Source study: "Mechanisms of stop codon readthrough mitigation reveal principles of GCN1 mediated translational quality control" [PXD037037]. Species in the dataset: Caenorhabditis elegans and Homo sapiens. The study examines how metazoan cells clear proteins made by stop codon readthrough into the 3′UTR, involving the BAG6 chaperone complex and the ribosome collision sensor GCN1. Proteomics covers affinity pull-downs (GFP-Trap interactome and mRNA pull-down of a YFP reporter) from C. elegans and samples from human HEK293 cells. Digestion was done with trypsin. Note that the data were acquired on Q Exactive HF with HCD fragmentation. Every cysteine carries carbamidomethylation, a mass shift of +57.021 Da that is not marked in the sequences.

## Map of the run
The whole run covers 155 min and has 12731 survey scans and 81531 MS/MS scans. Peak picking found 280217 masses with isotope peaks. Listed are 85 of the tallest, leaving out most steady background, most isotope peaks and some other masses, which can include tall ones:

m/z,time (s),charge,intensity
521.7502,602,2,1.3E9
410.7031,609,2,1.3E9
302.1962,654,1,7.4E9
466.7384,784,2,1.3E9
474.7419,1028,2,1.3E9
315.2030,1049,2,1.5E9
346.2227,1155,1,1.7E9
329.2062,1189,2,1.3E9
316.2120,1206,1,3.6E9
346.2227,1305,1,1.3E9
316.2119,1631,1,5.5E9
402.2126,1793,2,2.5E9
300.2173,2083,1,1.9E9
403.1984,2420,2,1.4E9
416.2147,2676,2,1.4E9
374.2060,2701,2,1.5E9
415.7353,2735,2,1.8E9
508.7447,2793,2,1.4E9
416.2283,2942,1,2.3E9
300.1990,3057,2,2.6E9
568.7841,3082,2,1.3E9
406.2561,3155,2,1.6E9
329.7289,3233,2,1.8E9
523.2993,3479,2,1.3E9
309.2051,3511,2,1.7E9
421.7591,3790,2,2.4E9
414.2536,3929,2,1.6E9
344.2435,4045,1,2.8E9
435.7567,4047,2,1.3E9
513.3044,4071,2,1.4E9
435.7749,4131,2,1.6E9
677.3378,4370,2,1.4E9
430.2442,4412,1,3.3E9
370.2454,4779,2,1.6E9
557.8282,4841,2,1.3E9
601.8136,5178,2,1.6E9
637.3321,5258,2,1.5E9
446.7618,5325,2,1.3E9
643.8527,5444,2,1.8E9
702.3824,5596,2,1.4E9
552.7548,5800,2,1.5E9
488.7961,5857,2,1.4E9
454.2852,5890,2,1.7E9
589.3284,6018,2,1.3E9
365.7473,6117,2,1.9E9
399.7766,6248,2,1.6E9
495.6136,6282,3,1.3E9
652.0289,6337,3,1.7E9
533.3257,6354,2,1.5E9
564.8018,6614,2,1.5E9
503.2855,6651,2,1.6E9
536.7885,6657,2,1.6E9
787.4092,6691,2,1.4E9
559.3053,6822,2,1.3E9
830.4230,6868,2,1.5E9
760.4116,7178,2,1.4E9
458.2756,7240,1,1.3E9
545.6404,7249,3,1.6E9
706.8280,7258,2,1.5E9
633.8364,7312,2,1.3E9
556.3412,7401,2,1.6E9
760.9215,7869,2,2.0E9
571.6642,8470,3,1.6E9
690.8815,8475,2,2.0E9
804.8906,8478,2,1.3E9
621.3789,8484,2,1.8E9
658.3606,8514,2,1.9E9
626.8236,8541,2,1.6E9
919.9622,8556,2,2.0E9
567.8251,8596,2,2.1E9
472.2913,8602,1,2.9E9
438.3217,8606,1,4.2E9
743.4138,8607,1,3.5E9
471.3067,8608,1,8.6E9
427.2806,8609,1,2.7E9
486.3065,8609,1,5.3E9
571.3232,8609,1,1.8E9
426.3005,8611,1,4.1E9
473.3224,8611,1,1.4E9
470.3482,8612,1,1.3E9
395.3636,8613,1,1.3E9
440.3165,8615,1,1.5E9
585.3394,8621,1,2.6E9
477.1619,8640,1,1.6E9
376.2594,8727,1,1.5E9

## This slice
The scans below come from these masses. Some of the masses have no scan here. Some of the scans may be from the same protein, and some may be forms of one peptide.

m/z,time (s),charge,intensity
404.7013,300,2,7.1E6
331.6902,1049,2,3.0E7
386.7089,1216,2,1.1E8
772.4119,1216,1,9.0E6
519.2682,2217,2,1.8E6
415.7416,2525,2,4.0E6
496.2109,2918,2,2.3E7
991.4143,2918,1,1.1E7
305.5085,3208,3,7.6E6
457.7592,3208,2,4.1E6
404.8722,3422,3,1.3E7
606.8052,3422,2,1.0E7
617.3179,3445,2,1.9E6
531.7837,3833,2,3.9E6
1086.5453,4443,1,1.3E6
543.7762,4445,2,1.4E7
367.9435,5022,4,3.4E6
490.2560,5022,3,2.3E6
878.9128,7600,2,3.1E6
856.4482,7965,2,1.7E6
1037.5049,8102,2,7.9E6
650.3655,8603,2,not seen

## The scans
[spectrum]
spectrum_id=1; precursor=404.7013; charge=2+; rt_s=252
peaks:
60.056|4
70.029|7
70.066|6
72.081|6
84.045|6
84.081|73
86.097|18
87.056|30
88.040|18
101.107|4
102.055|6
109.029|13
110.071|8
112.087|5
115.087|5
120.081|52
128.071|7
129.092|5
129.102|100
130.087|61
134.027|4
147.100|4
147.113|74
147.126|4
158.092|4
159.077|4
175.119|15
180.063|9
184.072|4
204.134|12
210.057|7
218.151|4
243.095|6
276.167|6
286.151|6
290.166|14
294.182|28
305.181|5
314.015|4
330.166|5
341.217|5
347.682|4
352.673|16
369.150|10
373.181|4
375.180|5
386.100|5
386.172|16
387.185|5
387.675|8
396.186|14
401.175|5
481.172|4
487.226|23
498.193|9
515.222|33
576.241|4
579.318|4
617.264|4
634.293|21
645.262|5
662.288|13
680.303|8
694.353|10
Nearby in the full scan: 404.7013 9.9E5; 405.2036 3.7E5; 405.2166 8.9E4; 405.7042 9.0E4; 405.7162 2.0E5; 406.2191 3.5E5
Peptide matches: no peptide assigned

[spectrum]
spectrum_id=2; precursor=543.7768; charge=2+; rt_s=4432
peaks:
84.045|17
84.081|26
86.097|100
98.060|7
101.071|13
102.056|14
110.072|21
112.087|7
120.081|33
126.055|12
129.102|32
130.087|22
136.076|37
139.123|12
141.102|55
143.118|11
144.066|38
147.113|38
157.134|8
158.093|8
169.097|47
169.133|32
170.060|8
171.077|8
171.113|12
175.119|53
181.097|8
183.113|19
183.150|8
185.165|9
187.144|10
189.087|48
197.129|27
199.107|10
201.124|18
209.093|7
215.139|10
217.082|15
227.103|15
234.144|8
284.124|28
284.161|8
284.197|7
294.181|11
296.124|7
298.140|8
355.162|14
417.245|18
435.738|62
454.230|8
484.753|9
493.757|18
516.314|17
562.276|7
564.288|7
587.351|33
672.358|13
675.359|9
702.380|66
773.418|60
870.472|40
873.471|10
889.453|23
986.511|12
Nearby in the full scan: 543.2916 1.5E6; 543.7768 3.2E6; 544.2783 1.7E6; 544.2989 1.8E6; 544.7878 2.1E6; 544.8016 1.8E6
Peptide matches:
1. DTPADAVLER	99%
Fragment assignments: 84.045 is imm E-H2O; 86.097 is imm L/I; 102.056 is imm E; 112.087 is imm R-NH3; 158.093 is y1-NH3; 175.119 is y1; 189.087 is a2; 217.082 is b2; 284.124 is int(PAD); 284.197 is int(AVL); 294.181 is y5^2+; 296.124 is b3-H2O; 355.162 is int(PADA); 417.245 is y3; 435.738 is y8^2+; 454.230 is int(PADAV); 516.314 is y4; 587.351 is y5; 702.380 is y6; 773.418 is y7; 870.472 is y8

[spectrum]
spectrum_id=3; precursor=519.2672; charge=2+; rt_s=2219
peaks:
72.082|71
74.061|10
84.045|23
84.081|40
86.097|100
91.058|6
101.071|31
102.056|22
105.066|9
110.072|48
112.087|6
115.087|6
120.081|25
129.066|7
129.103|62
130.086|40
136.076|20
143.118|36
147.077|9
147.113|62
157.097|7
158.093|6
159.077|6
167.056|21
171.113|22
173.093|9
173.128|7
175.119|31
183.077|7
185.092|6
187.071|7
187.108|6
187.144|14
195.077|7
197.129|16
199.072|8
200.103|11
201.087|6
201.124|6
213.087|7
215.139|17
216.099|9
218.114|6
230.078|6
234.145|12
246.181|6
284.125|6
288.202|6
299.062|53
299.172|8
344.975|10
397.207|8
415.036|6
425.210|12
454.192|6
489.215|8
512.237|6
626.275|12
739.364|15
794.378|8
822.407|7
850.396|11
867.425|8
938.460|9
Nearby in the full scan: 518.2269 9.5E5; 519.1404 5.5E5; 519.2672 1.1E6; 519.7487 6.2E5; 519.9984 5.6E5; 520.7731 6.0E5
Peptide matches:
1. VAQLNDYSK	99%
Fragment assignments: 72.082 is imm V; 84.045 is imm Q-NH3; 84.081 is imm K-NH3; 86.097 is imm L/I; 101.071 is imm Q; 129.103 is y1-H2O; 130.086 is y1-NH3; 136.076 is imm Y; 143.118 is a2; 147.113 is y1; 171.113 is b2; 200.103 is int(AQ); 230.078 is int(ND); 234.145 is y2; 299.172 is b3; 397.207 is y3; 425.210 is y7-H2O^2+; 512.237 is y4; 626.275 is y5; 739.364 is y6; 850.396 is y7-NH3; 867.425 is y7; 938.460 is y8

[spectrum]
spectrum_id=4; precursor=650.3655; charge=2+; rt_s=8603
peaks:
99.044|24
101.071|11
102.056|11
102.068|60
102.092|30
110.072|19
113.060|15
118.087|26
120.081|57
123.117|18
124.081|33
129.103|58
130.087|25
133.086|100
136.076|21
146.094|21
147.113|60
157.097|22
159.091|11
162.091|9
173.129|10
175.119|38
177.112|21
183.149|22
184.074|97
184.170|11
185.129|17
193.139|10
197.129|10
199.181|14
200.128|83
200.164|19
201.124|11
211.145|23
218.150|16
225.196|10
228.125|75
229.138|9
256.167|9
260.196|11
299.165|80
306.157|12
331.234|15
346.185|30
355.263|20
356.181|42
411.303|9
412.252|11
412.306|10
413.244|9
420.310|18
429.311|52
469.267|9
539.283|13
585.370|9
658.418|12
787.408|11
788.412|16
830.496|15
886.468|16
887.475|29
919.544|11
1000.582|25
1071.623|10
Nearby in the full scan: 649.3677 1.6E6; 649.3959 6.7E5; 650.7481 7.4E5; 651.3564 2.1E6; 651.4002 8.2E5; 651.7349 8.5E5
Peptide matches: no peptide assigned

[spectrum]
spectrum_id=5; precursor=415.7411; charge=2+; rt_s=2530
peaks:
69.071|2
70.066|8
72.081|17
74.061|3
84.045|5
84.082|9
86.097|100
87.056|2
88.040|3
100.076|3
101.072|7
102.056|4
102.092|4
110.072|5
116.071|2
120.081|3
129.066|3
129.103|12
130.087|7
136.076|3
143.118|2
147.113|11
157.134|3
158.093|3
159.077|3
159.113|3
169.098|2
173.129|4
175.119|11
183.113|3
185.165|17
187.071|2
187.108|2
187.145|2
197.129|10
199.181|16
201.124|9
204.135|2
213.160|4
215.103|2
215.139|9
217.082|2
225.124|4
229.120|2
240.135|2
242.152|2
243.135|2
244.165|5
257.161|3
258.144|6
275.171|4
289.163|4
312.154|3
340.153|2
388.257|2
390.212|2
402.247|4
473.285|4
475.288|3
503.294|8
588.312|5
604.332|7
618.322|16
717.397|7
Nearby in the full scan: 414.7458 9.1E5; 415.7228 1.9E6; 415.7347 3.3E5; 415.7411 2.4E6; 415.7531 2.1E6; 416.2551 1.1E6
Peptide matches:
1. IVDLSQR	95%
Fragment assignments: 72.081 is imm V; 84.045 is imm Q-NH3; 86.097 is imm L/I; 88.040 is imm D; 101.072 is imm Q; 158.093 is y1-NH3; 173.129 is int(LS-CO); 175.119 is y1; 183.113 is int(LS-H2O); 185.165 is a2; 187.108 is int(VD-CO); 201.124 is int(LS); 213.160 is b2; 215.103 is int(VD); 229.120 is int(DL); 390.212 is y3; 503.294 is y4; 618.322 is y5; 717.397 is y6

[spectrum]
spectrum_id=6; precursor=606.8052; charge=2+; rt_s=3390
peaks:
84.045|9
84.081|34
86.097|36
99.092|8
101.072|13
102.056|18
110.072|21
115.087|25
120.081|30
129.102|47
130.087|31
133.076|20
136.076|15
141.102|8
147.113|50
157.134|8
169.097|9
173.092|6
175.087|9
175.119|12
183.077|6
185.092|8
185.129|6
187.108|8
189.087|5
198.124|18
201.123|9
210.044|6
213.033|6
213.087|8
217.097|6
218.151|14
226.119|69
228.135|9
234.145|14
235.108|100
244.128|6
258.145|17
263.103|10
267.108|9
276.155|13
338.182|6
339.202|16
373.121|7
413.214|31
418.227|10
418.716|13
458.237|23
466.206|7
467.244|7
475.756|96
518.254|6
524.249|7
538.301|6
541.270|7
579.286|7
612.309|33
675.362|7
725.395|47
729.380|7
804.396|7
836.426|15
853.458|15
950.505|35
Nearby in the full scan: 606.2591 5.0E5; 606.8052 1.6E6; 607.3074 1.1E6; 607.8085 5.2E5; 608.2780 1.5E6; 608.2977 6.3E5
Peptide matches:
1. DFPQLAQHEK	99%
Fragment assignments: 84.045 is imm E-H2O; 84.081 is imm K-NH3; 86.097 is imm L/I; 101.072 is imm Q; 102.056 is imm E; 110.072 is imm H; 120.081 is imm F; 129.102 is y1-H2O; 130.087 is y1-NH3; 147.113 is y1; 157.134 is int(LA-CO); 185.129 is int(LA); 198.124 is int(PQ-CO); 226.119 is int(PQ); 235.108 is a2; 258.145 is y2-H2O; 263.103 is b2; 267.108 is int(HE); 276.155 is y2; 339.202 is int(PQL); 413.214 is y3; 418.227 is y7-H2O^2+; 418.716 is y7-NH3^2+; 466.206 is int(AQHE); 467.244 is y8-NH3^2+; 475.756 is y8^2+; 524.249 is y4-NH3; 538.301 is int(PQLAQ); 541.270 is y4; 612.309 is y5; 675.362 is int(PQLAQH); 725.395 is y6; 836.426 is y7-NH3; 853.458 is y7; 950.505 is y8

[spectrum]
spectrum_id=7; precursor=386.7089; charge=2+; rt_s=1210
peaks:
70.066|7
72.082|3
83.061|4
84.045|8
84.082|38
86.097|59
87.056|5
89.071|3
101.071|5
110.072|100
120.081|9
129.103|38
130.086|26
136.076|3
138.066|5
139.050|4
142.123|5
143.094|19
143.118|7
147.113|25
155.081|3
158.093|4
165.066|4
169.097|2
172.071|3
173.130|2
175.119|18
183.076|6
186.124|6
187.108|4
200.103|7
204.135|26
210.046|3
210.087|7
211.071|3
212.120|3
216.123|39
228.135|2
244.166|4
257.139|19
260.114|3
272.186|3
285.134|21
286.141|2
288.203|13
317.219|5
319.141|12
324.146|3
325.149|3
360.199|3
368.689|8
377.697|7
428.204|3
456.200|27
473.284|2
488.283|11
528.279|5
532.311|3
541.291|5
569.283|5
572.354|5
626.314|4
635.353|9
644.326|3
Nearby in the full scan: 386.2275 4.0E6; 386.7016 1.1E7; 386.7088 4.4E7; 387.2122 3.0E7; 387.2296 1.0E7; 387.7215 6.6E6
Peptide matches:
1. HFGNLGK	99%
Fragment assignments: 84.082 is imm K-NH3; 86.097 is imm L/I; 87.056 is imm N; 110.072 is imm H; 120.081 is imm F; 129.103 is y1-H2O; 130.086 is y1-NH3; 147.113 is y1; 172.071 is int(GN); 186.124 is y2-H2O; 187.108 is y2-NH3; 204.135 is y2; 228.135 is int(NL); 257.139 is a2; 285.134 is b2; 317.219 is y3; 319.141 is int(FGN); 324.146 is b3-H2O; 428.204 is a4; 456.200 is b4; 488.283 is y5; 541.291 is a5; 569.283 is b5; 635.353 is y6

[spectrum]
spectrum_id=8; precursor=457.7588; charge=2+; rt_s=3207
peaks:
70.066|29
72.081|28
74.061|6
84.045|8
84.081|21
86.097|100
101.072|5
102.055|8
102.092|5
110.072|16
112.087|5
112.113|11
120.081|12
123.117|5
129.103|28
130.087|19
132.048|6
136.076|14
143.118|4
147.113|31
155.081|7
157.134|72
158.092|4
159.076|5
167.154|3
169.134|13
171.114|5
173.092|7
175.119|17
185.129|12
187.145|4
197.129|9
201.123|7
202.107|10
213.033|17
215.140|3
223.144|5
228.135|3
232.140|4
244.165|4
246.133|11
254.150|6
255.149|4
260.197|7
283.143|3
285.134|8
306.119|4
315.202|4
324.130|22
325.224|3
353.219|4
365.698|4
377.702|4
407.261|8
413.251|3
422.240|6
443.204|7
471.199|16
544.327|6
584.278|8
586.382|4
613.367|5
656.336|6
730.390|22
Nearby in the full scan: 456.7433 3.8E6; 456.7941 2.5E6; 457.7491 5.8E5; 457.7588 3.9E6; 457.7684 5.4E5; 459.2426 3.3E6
Peptide matches:
1. ALGEHFLK	99%
Fragment assignments: 84.045 is imm E-H2O; 84.081 is imm K-NH3; 86.097 is imm L/I; 102.055 is imm E; 110.072 is imm H; 120.081 is imm F; 129.103 is y1-H2O; 130.087 is y1-NH3; 143.118 is int(LG-CO); 147.113 is y1; 157.134 is a2; 171.114 is int(LG); 185.129 is b2; 260.197 is y2; 285.134 is int(HF); 306.119 is int(GEH-H2O); 324.130 is int(GEH); 365.698 is y6^2+; 422.240 is y7^2+; 471.199 is int(GEHF); 544.327 is y4; 656.336 is y5-NH3; 730.390 is y6

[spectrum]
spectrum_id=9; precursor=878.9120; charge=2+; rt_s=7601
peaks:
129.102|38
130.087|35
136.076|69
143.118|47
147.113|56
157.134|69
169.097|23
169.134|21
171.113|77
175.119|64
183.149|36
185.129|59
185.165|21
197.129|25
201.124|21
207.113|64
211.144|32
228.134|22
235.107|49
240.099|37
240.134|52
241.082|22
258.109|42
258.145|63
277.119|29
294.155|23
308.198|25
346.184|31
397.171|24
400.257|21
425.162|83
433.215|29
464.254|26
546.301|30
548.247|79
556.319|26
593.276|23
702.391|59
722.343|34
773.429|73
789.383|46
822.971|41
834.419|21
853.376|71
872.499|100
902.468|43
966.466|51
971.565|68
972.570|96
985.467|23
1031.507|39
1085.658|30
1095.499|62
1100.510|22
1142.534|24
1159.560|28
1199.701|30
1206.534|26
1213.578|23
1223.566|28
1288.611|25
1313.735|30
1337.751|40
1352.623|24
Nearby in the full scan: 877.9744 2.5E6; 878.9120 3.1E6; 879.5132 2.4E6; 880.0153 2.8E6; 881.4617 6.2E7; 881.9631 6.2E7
Peptide matches:
1. VASFEQEIMEEM[+15.9949]GIK	99%
Fragment assignments: 129.102 is y1-H2O; 130.087 is y1-NH3; 143.118 is a2; 147.113 is y1; 171.113 is b2; 240.134 is b3-H2O; 258.145 is b3; 400.257 is y4-CH4SO; 464.254 is y4; 722.343 is y6; 789.383 is y7-CH4SO; 853.376 is y7; 902.468 is y8-CH4SO; 966.466 is y8; 1031.507 is y9-CH4SO; 1095.499 is y9; 1206.534 is y10-NH3; 1223.566 is y10; 1288.611 is y11-CH4SO
Probable co-eluting peptide: AIEENNLVVAGVLSGNR (2+, m/z 877.98): 175.119 is y1; 185.129 is b2; 346.184 is y3; 433.215 is y4; 546.301 is y5; 702.391 is y7; 773.429 is y8; 872.499 is y9; 971.565 is y10

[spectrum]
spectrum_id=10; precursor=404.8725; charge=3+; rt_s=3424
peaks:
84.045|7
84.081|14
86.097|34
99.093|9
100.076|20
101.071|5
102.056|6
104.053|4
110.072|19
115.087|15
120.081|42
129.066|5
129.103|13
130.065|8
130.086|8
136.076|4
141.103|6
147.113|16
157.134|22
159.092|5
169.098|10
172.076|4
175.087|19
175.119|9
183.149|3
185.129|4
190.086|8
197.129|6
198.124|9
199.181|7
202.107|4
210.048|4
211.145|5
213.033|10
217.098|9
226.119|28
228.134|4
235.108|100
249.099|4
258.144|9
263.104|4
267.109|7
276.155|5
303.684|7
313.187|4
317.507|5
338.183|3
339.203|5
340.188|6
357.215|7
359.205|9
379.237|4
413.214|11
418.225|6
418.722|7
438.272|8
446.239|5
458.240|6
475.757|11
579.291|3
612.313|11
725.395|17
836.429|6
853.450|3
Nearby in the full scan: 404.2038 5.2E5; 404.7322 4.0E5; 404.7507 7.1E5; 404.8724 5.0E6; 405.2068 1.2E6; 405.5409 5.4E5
The same neutral mass as scan 6, at another charge. Recurring here: scan 6's b2, y1, y2, y3, y5, y6, y7 and y8^2+.
Peptide matches:
1. DFPQLAQHEK	99%
Fragment assignments: 84.045 is imm E-H2O; 84.081 is imm K-NH3; 86.097 is imm L/I; 101.071 is imm Q; 102.056 is imm E; 110.072 is imm H; 120.081 is imm F; 129.103 is y1-H2O; 130.086 is y1-NH3; 147.113 is y1; 157.134 is int(LA-CO); 185.129 is int(LA); 198.124 is int(PQ-CO); 226.119 is int(PQ); 235.108 is a2; 249.099 is int(HE-H2O); 258.144 is y2-H2O; 263.104 is b2; 267.109 is int(HE); 276.155 is y2; 313.187 is int(QLA); 317.507 is y8^3+; 339.203 is int(PQL); 413.214 is y3; 418.225 is y7-H2O^2+; 418.722 is y7-NH3^2+; 475.757 is y8^2+; 612.313 is y5; 725.395 is y6; 836.429 is y7-NH3; 853.450 is y7

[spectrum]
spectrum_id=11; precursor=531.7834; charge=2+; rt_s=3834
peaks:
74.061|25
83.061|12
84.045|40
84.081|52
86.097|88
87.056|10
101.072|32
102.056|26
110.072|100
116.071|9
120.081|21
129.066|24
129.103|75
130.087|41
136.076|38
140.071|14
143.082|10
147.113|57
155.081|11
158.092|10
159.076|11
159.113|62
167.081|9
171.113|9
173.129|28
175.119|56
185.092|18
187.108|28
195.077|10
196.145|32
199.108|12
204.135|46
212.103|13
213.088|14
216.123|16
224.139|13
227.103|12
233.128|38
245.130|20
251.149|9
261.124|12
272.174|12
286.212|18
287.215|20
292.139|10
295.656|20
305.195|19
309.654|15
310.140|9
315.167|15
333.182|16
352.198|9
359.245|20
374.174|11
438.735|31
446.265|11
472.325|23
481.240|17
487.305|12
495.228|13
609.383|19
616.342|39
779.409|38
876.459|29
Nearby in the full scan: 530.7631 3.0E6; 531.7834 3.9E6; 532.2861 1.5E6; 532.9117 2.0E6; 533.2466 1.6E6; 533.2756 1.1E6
Peptide matches:
1. SVPYEQAIR	99%
Fragment assignments: 84.045 is imm E-H2O; 86.097 is imm L/I; 101.072 is imm Q; 102.056 is imm E; 136.076 is imm Y; 158.092 is y1-NH3; 159.113 is a2; 175.119 is y1; 187.108 is b2; 359.245 is y3; 438.735 is y7^2+; 487.305 is y4; 616.342 is y5; 779.409 is y6; 876.459 is y7

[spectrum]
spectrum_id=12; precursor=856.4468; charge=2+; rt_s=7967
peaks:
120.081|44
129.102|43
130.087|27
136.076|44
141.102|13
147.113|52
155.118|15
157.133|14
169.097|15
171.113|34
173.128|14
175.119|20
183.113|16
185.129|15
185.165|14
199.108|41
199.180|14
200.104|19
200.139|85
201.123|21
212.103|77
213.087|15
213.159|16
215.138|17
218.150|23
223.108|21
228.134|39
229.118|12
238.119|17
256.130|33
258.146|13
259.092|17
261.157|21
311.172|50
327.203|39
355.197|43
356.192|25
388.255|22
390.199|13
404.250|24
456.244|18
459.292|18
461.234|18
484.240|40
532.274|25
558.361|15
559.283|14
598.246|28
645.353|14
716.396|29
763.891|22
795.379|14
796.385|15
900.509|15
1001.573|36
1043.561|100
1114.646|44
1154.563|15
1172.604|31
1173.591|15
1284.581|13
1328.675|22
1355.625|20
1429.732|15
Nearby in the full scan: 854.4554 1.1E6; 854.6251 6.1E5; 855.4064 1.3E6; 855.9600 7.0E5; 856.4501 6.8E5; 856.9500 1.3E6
Peptide matches:
1. DGDPNVLTNEVVAGIAK	99%
Fragment assignments: 129.102 is y1-H2O; 130.087 is y1-NH3; 147.113 is y1; 200.139 is y2-H2O; 201.123 is y2-NH3; 218.150 is y2; 388.255 is y4; 459.292 is y5; 558.361 is y6; 598.246 is b6; 900.509 is y9; 1114.646 is y11

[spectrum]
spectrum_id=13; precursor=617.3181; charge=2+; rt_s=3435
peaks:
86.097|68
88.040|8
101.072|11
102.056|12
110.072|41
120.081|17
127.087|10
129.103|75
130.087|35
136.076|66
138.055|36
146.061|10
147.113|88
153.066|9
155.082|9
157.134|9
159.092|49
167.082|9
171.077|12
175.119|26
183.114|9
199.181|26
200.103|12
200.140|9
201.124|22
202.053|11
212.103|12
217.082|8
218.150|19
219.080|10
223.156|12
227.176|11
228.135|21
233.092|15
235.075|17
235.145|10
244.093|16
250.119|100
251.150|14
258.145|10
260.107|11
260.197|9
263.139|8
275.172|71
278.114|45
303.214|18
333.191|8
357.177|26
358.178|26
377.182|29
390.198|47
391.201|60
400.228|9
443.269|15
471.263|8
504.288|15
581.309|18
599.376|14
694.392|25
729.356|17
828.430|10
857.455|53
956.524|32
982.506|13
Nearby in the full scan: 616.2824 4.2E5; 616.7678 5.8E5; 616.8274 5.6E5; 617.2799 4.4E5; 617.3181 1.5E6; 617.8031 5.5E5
Peptide matches:
1. NYVYLYDRK	99%
Fragment assignments: 86.097 is imm L/I; 88.040 is imm D; 129.103 is y1-H2O; 130.087 is y1-NH3; 136.076 is imm Y; 147.113 is y1; 250.119 is a2; 260.107 is b2-H2O; 278.114 is b2; 303.214 is y2; 377.182 is b3; 400.228 is y3-H2O; 581.309 is y4; 694.392 is y5; 857.455 is y6; 956.524 is y7

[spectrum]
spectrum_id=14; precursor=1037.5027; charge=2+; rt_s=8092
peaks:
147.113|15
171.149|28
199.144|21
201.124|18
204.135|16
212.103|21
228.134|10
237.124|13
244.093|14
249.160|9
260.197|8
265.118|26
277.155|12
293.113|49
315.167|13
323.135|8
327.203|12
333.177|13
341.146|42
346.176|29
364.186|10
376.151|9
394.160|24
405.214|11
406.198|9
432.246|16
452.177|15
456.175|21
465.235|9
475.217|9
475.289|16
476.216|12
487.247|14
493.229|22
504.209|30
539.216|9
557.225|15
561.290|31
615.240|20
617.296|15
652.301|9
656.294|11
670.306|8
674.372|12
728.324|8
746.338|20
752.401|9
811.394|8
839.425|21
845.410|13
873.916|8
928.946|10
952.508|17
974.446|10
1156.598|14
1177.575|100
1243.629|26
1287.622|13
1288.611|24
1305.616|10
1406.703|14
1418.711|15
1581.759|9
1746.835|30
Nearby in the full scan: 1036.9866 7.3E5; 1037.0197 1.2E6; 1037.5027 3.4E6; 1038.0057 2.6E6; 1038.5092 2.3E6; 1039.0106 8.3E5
Peptide matches:
1. VTYEYLQPENYIEVEGK	99%
Fragment assignments: 147.113 is y1; 201.124 is b2; 204.135 is y2; 315.167 is y3-H2O; 323.135 is int(PEN-H2O); 333.177 is y3; 341.146 is int(PEN); 346.176 is b3-H2O; 364.186 is b3; 376.151 is int(TYE-H2O); 394.160 is int(TYE); 405.214 is int(YLQ); 406.198 is int(EYL); 432.246 is y4; 456.175 is int(YEY); 465.235 is a4; 475.217 is b4-H2O; 493.229 is b4; 504.209 is int(PENY); 557.225 is int(TYEY); 561.290 is y5; 617.296 is int(PENYI); 656.294 is b5; 674.372 is y6; 746.338 is int(PENYIE); 1177.575 is y10; 1287.622 is y11-H2O; 1288.611 is y11-NH3; 1418.711 is y12

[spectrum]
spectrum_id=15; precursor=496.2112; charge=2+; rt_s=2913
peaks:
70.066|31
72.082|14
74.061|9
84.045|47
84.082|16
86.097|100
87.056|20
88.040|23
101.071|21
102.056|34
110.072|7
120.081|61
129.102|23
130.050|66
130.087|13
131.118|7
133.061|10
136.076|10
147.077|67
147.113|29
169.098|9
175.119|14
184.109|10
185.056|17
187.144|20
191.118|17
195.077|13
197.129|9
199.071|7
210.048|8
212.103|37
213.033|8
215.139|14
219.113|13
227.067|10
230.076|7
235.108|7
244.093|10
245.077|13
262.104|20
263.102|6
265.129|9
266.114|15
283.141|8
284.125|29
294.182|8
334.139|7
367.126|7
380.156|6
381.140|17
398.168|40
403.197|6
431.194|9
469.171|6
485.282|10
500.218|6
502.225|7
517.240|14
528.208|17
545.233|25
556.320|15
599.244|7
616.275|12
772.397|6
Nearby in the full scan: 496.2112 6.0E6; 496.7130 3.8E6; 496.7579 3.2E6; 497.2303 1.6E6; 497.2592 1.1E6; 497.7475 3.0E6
Peptide matches:
1. NPADFANDQ	99%
Fragment assignments: 70.066 is imm P; 84.045 is imm Q-NH3; 87.056 is a1; 88.040 is imm D; 101.071 is imm Q; 120.081 is imm F; 130.050 is y1-NH3; 147.077 is y1; 169.098 is int(PA); 184.109 is a2; 191.118 is int(FA-CO); 195.077 is b2-NH3; 212.103 is b2; 219.113 is int(FA); 230.076 is int(ND); 235.108 is int(DF-CO); 244.093 is y2-H2O; 245.077 is y2-NH3; 262.104 is y2; 263.102 is int(DF); 265.129 is b3-H2O; 266.114 is b3-NH3; 283.141 is b3; 284.125 is int(PAD); 334.139 is int(ADF); 380.156 is b4-H2O; 381.140 is b4-NH3; 398.168 is b4; 431.194 is int(PADF); 517.240 is a5; 528.208 is b5-NH3; 545.233 is b5; 599.244 is b6-NH3; 616.275 is b6

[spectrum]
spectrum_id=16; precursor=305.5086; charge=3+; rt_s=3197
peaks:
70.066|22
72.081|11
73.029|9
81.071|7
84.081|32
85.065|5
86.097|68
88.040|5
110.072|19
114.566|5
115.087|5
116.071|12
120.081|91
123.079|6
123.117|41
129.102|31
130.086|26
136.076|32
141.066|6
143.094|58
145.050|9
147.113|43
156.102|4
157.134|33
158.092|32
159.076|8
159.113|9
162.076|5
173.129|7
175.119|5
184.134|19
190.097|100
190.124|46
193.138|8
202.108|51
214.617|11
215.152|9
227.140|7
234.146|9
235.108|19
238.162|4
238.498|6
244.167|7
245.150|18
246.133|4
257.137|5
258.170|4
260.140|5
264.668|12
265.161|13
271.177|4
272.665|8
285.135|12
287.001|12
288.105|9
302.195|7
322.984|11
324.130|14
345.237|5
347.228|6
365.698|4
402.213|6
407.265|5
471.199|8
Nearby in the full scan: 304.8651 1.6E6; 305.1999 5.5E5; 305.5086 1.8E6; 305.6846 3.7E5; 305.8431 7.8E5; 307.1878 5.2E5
Peptide matches:
1. ALGEHFLK	95%
Fragment assignments: 84.081 is imm K-NH3; 86.097 is imm L/I; 110.072 is imm H; 120.081 is imm F; 129.102 is y1-H2O; 130.086 is y1-NH3; 147.113 is y1; 157.134 is a2; 272.665 is y4^2+; 324.130 is int(GEH); 365.698 is y6^2+; 407.265 is y3; 471.199 is int(GEHF)

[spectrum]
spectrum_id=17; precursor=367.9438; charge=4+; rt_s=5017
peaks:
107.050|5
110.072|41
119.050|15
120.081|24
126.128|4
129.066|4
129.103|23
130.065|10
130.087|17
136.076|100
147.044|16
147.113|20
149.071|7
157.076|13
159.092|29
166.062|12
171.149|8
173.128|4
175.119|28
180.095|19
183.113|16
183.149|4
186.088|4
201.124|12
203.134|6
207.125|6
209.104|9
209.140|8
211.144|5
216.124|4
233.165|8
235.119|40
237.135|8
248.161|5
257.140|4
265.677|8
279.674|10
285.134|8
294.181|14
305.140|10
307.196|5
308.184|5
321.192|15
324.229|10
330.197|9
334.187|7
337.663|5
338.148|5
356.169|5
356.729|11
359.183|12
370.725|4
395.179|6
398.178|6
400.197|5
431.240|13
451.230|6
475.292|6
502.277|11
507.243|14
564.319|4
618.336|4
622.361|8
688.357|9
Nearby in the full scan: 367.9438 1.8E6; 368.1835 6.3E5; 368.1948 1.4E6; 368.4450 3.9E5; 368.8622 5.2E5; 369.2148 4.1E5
Peptide matches:
1. YPHVVGQWAHFK	99%
Fragment assignments: 110.072 is imm H; 120.081 is imm F; 129.103 is y1-H2O; 130.087 is y1-NH3; 136.076 is imm Y; 147.113 is y1; 159.092 is imm W; 216.124 is y3^2+; 294.181 is y2; 334.187 is int(PHV); 356.169 is int(AHF); 398.178 is b3; 400.197 is y6-NH3^2+; 431.240 is y3; 502.277 is y4; 618.336 is int(PHVVGQ); 688.357 is y5

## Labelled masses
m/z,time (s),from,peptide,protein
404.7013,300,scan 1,unlabelled,-
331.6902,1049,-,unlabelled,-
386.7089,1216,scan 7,HFGNLGK,Cytochrome b-c1 complex subunit 8 (O45525)
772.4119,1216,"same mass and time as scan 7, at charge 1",HFGNLGK,Cytochrome b-c1 complex subunit 8 (O45525)
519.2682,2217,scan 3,VAQLNDYSK,set-26 (or a close relative)
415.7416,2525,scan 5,IVDLSQR,NADP-dependent oxidoreductase domain-containing protein (Q9NAI5)
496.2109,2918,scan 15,NPADFANDQ,Cytochrome b-c1 complex subunit 8 (O45525)
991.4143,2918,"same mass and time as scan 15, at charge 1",NPADFANDQ,Cytochrome b-c1 complex subunit 8 (O45525)
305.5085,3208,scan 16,ALGEHFLK,krr-1
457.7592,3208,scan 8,ALGEHFLK,krr-1
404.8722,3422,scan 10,DFPQLAQHEK,ndub-3
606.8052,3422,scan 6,DFPQLAQHEK,ndub-3
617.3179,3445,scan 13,NYVYLYDRK,ndub-3
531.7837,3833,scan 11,SVPYEQAIR,krr-1
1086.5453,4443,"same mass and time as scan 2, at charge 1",DTPADAVLER,mrpl-24
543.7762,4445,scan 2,DTPADAVLER,mrpl-24
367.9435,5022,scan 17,YPHVVGQWAHFK,ndub-3
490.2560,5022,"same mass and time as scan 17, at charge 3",YPHVVGQWAHFK,ndub-3
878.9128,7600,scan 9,VASFEQEIMEEM[+15.9949]GIK,mrpl-24
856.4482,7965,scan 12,DGDPNVLTNEVVAGIAK,NADP-dependent oxidoreductase domain-containing protein (Q9NAI5)
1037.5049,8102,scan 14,VTYEYLQPENYIEVEGK,mrpl-24
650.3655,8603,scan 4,unlabelled,-

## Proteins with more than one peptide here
- Scans 2, 9 and 14: 3 peptides of Large ribosomal subunit protein uL24m (mrpl-24, P91353). These scans cover residues 221-247 and 253-267 of its 278 residues.
- Scans 5 and 12: 2 peptides of NADP-dependent oxidoreductase domain-containing protein (CELE_Y39G8B.1, Q9NAI5). These scans cover residues 222-238 and 297-303 of its 316 residues.
- Scans 6, 10, 13 and 17: 3 peptides of NADH dehydrogenase [ubiquinone] 1 beta subcomplex subunit 3 (ndub-3, Q18095). These scans cover residues 22-31 and 45-65 of its 103 residues.
- Scans 7 and 15: 2 peptides of Cytochrome b-c1 complex subunit 8 (CELE_F45H10.2, O45525). These scans cover residues 11-17 and 82-90 of its 90 residues.
- Scans 8, 11 and 16: 2 peptides of KRR1 small subunit processome component (krr-1, O16311). These scans cover residues 87-94 and 131-139 of its 370 residues.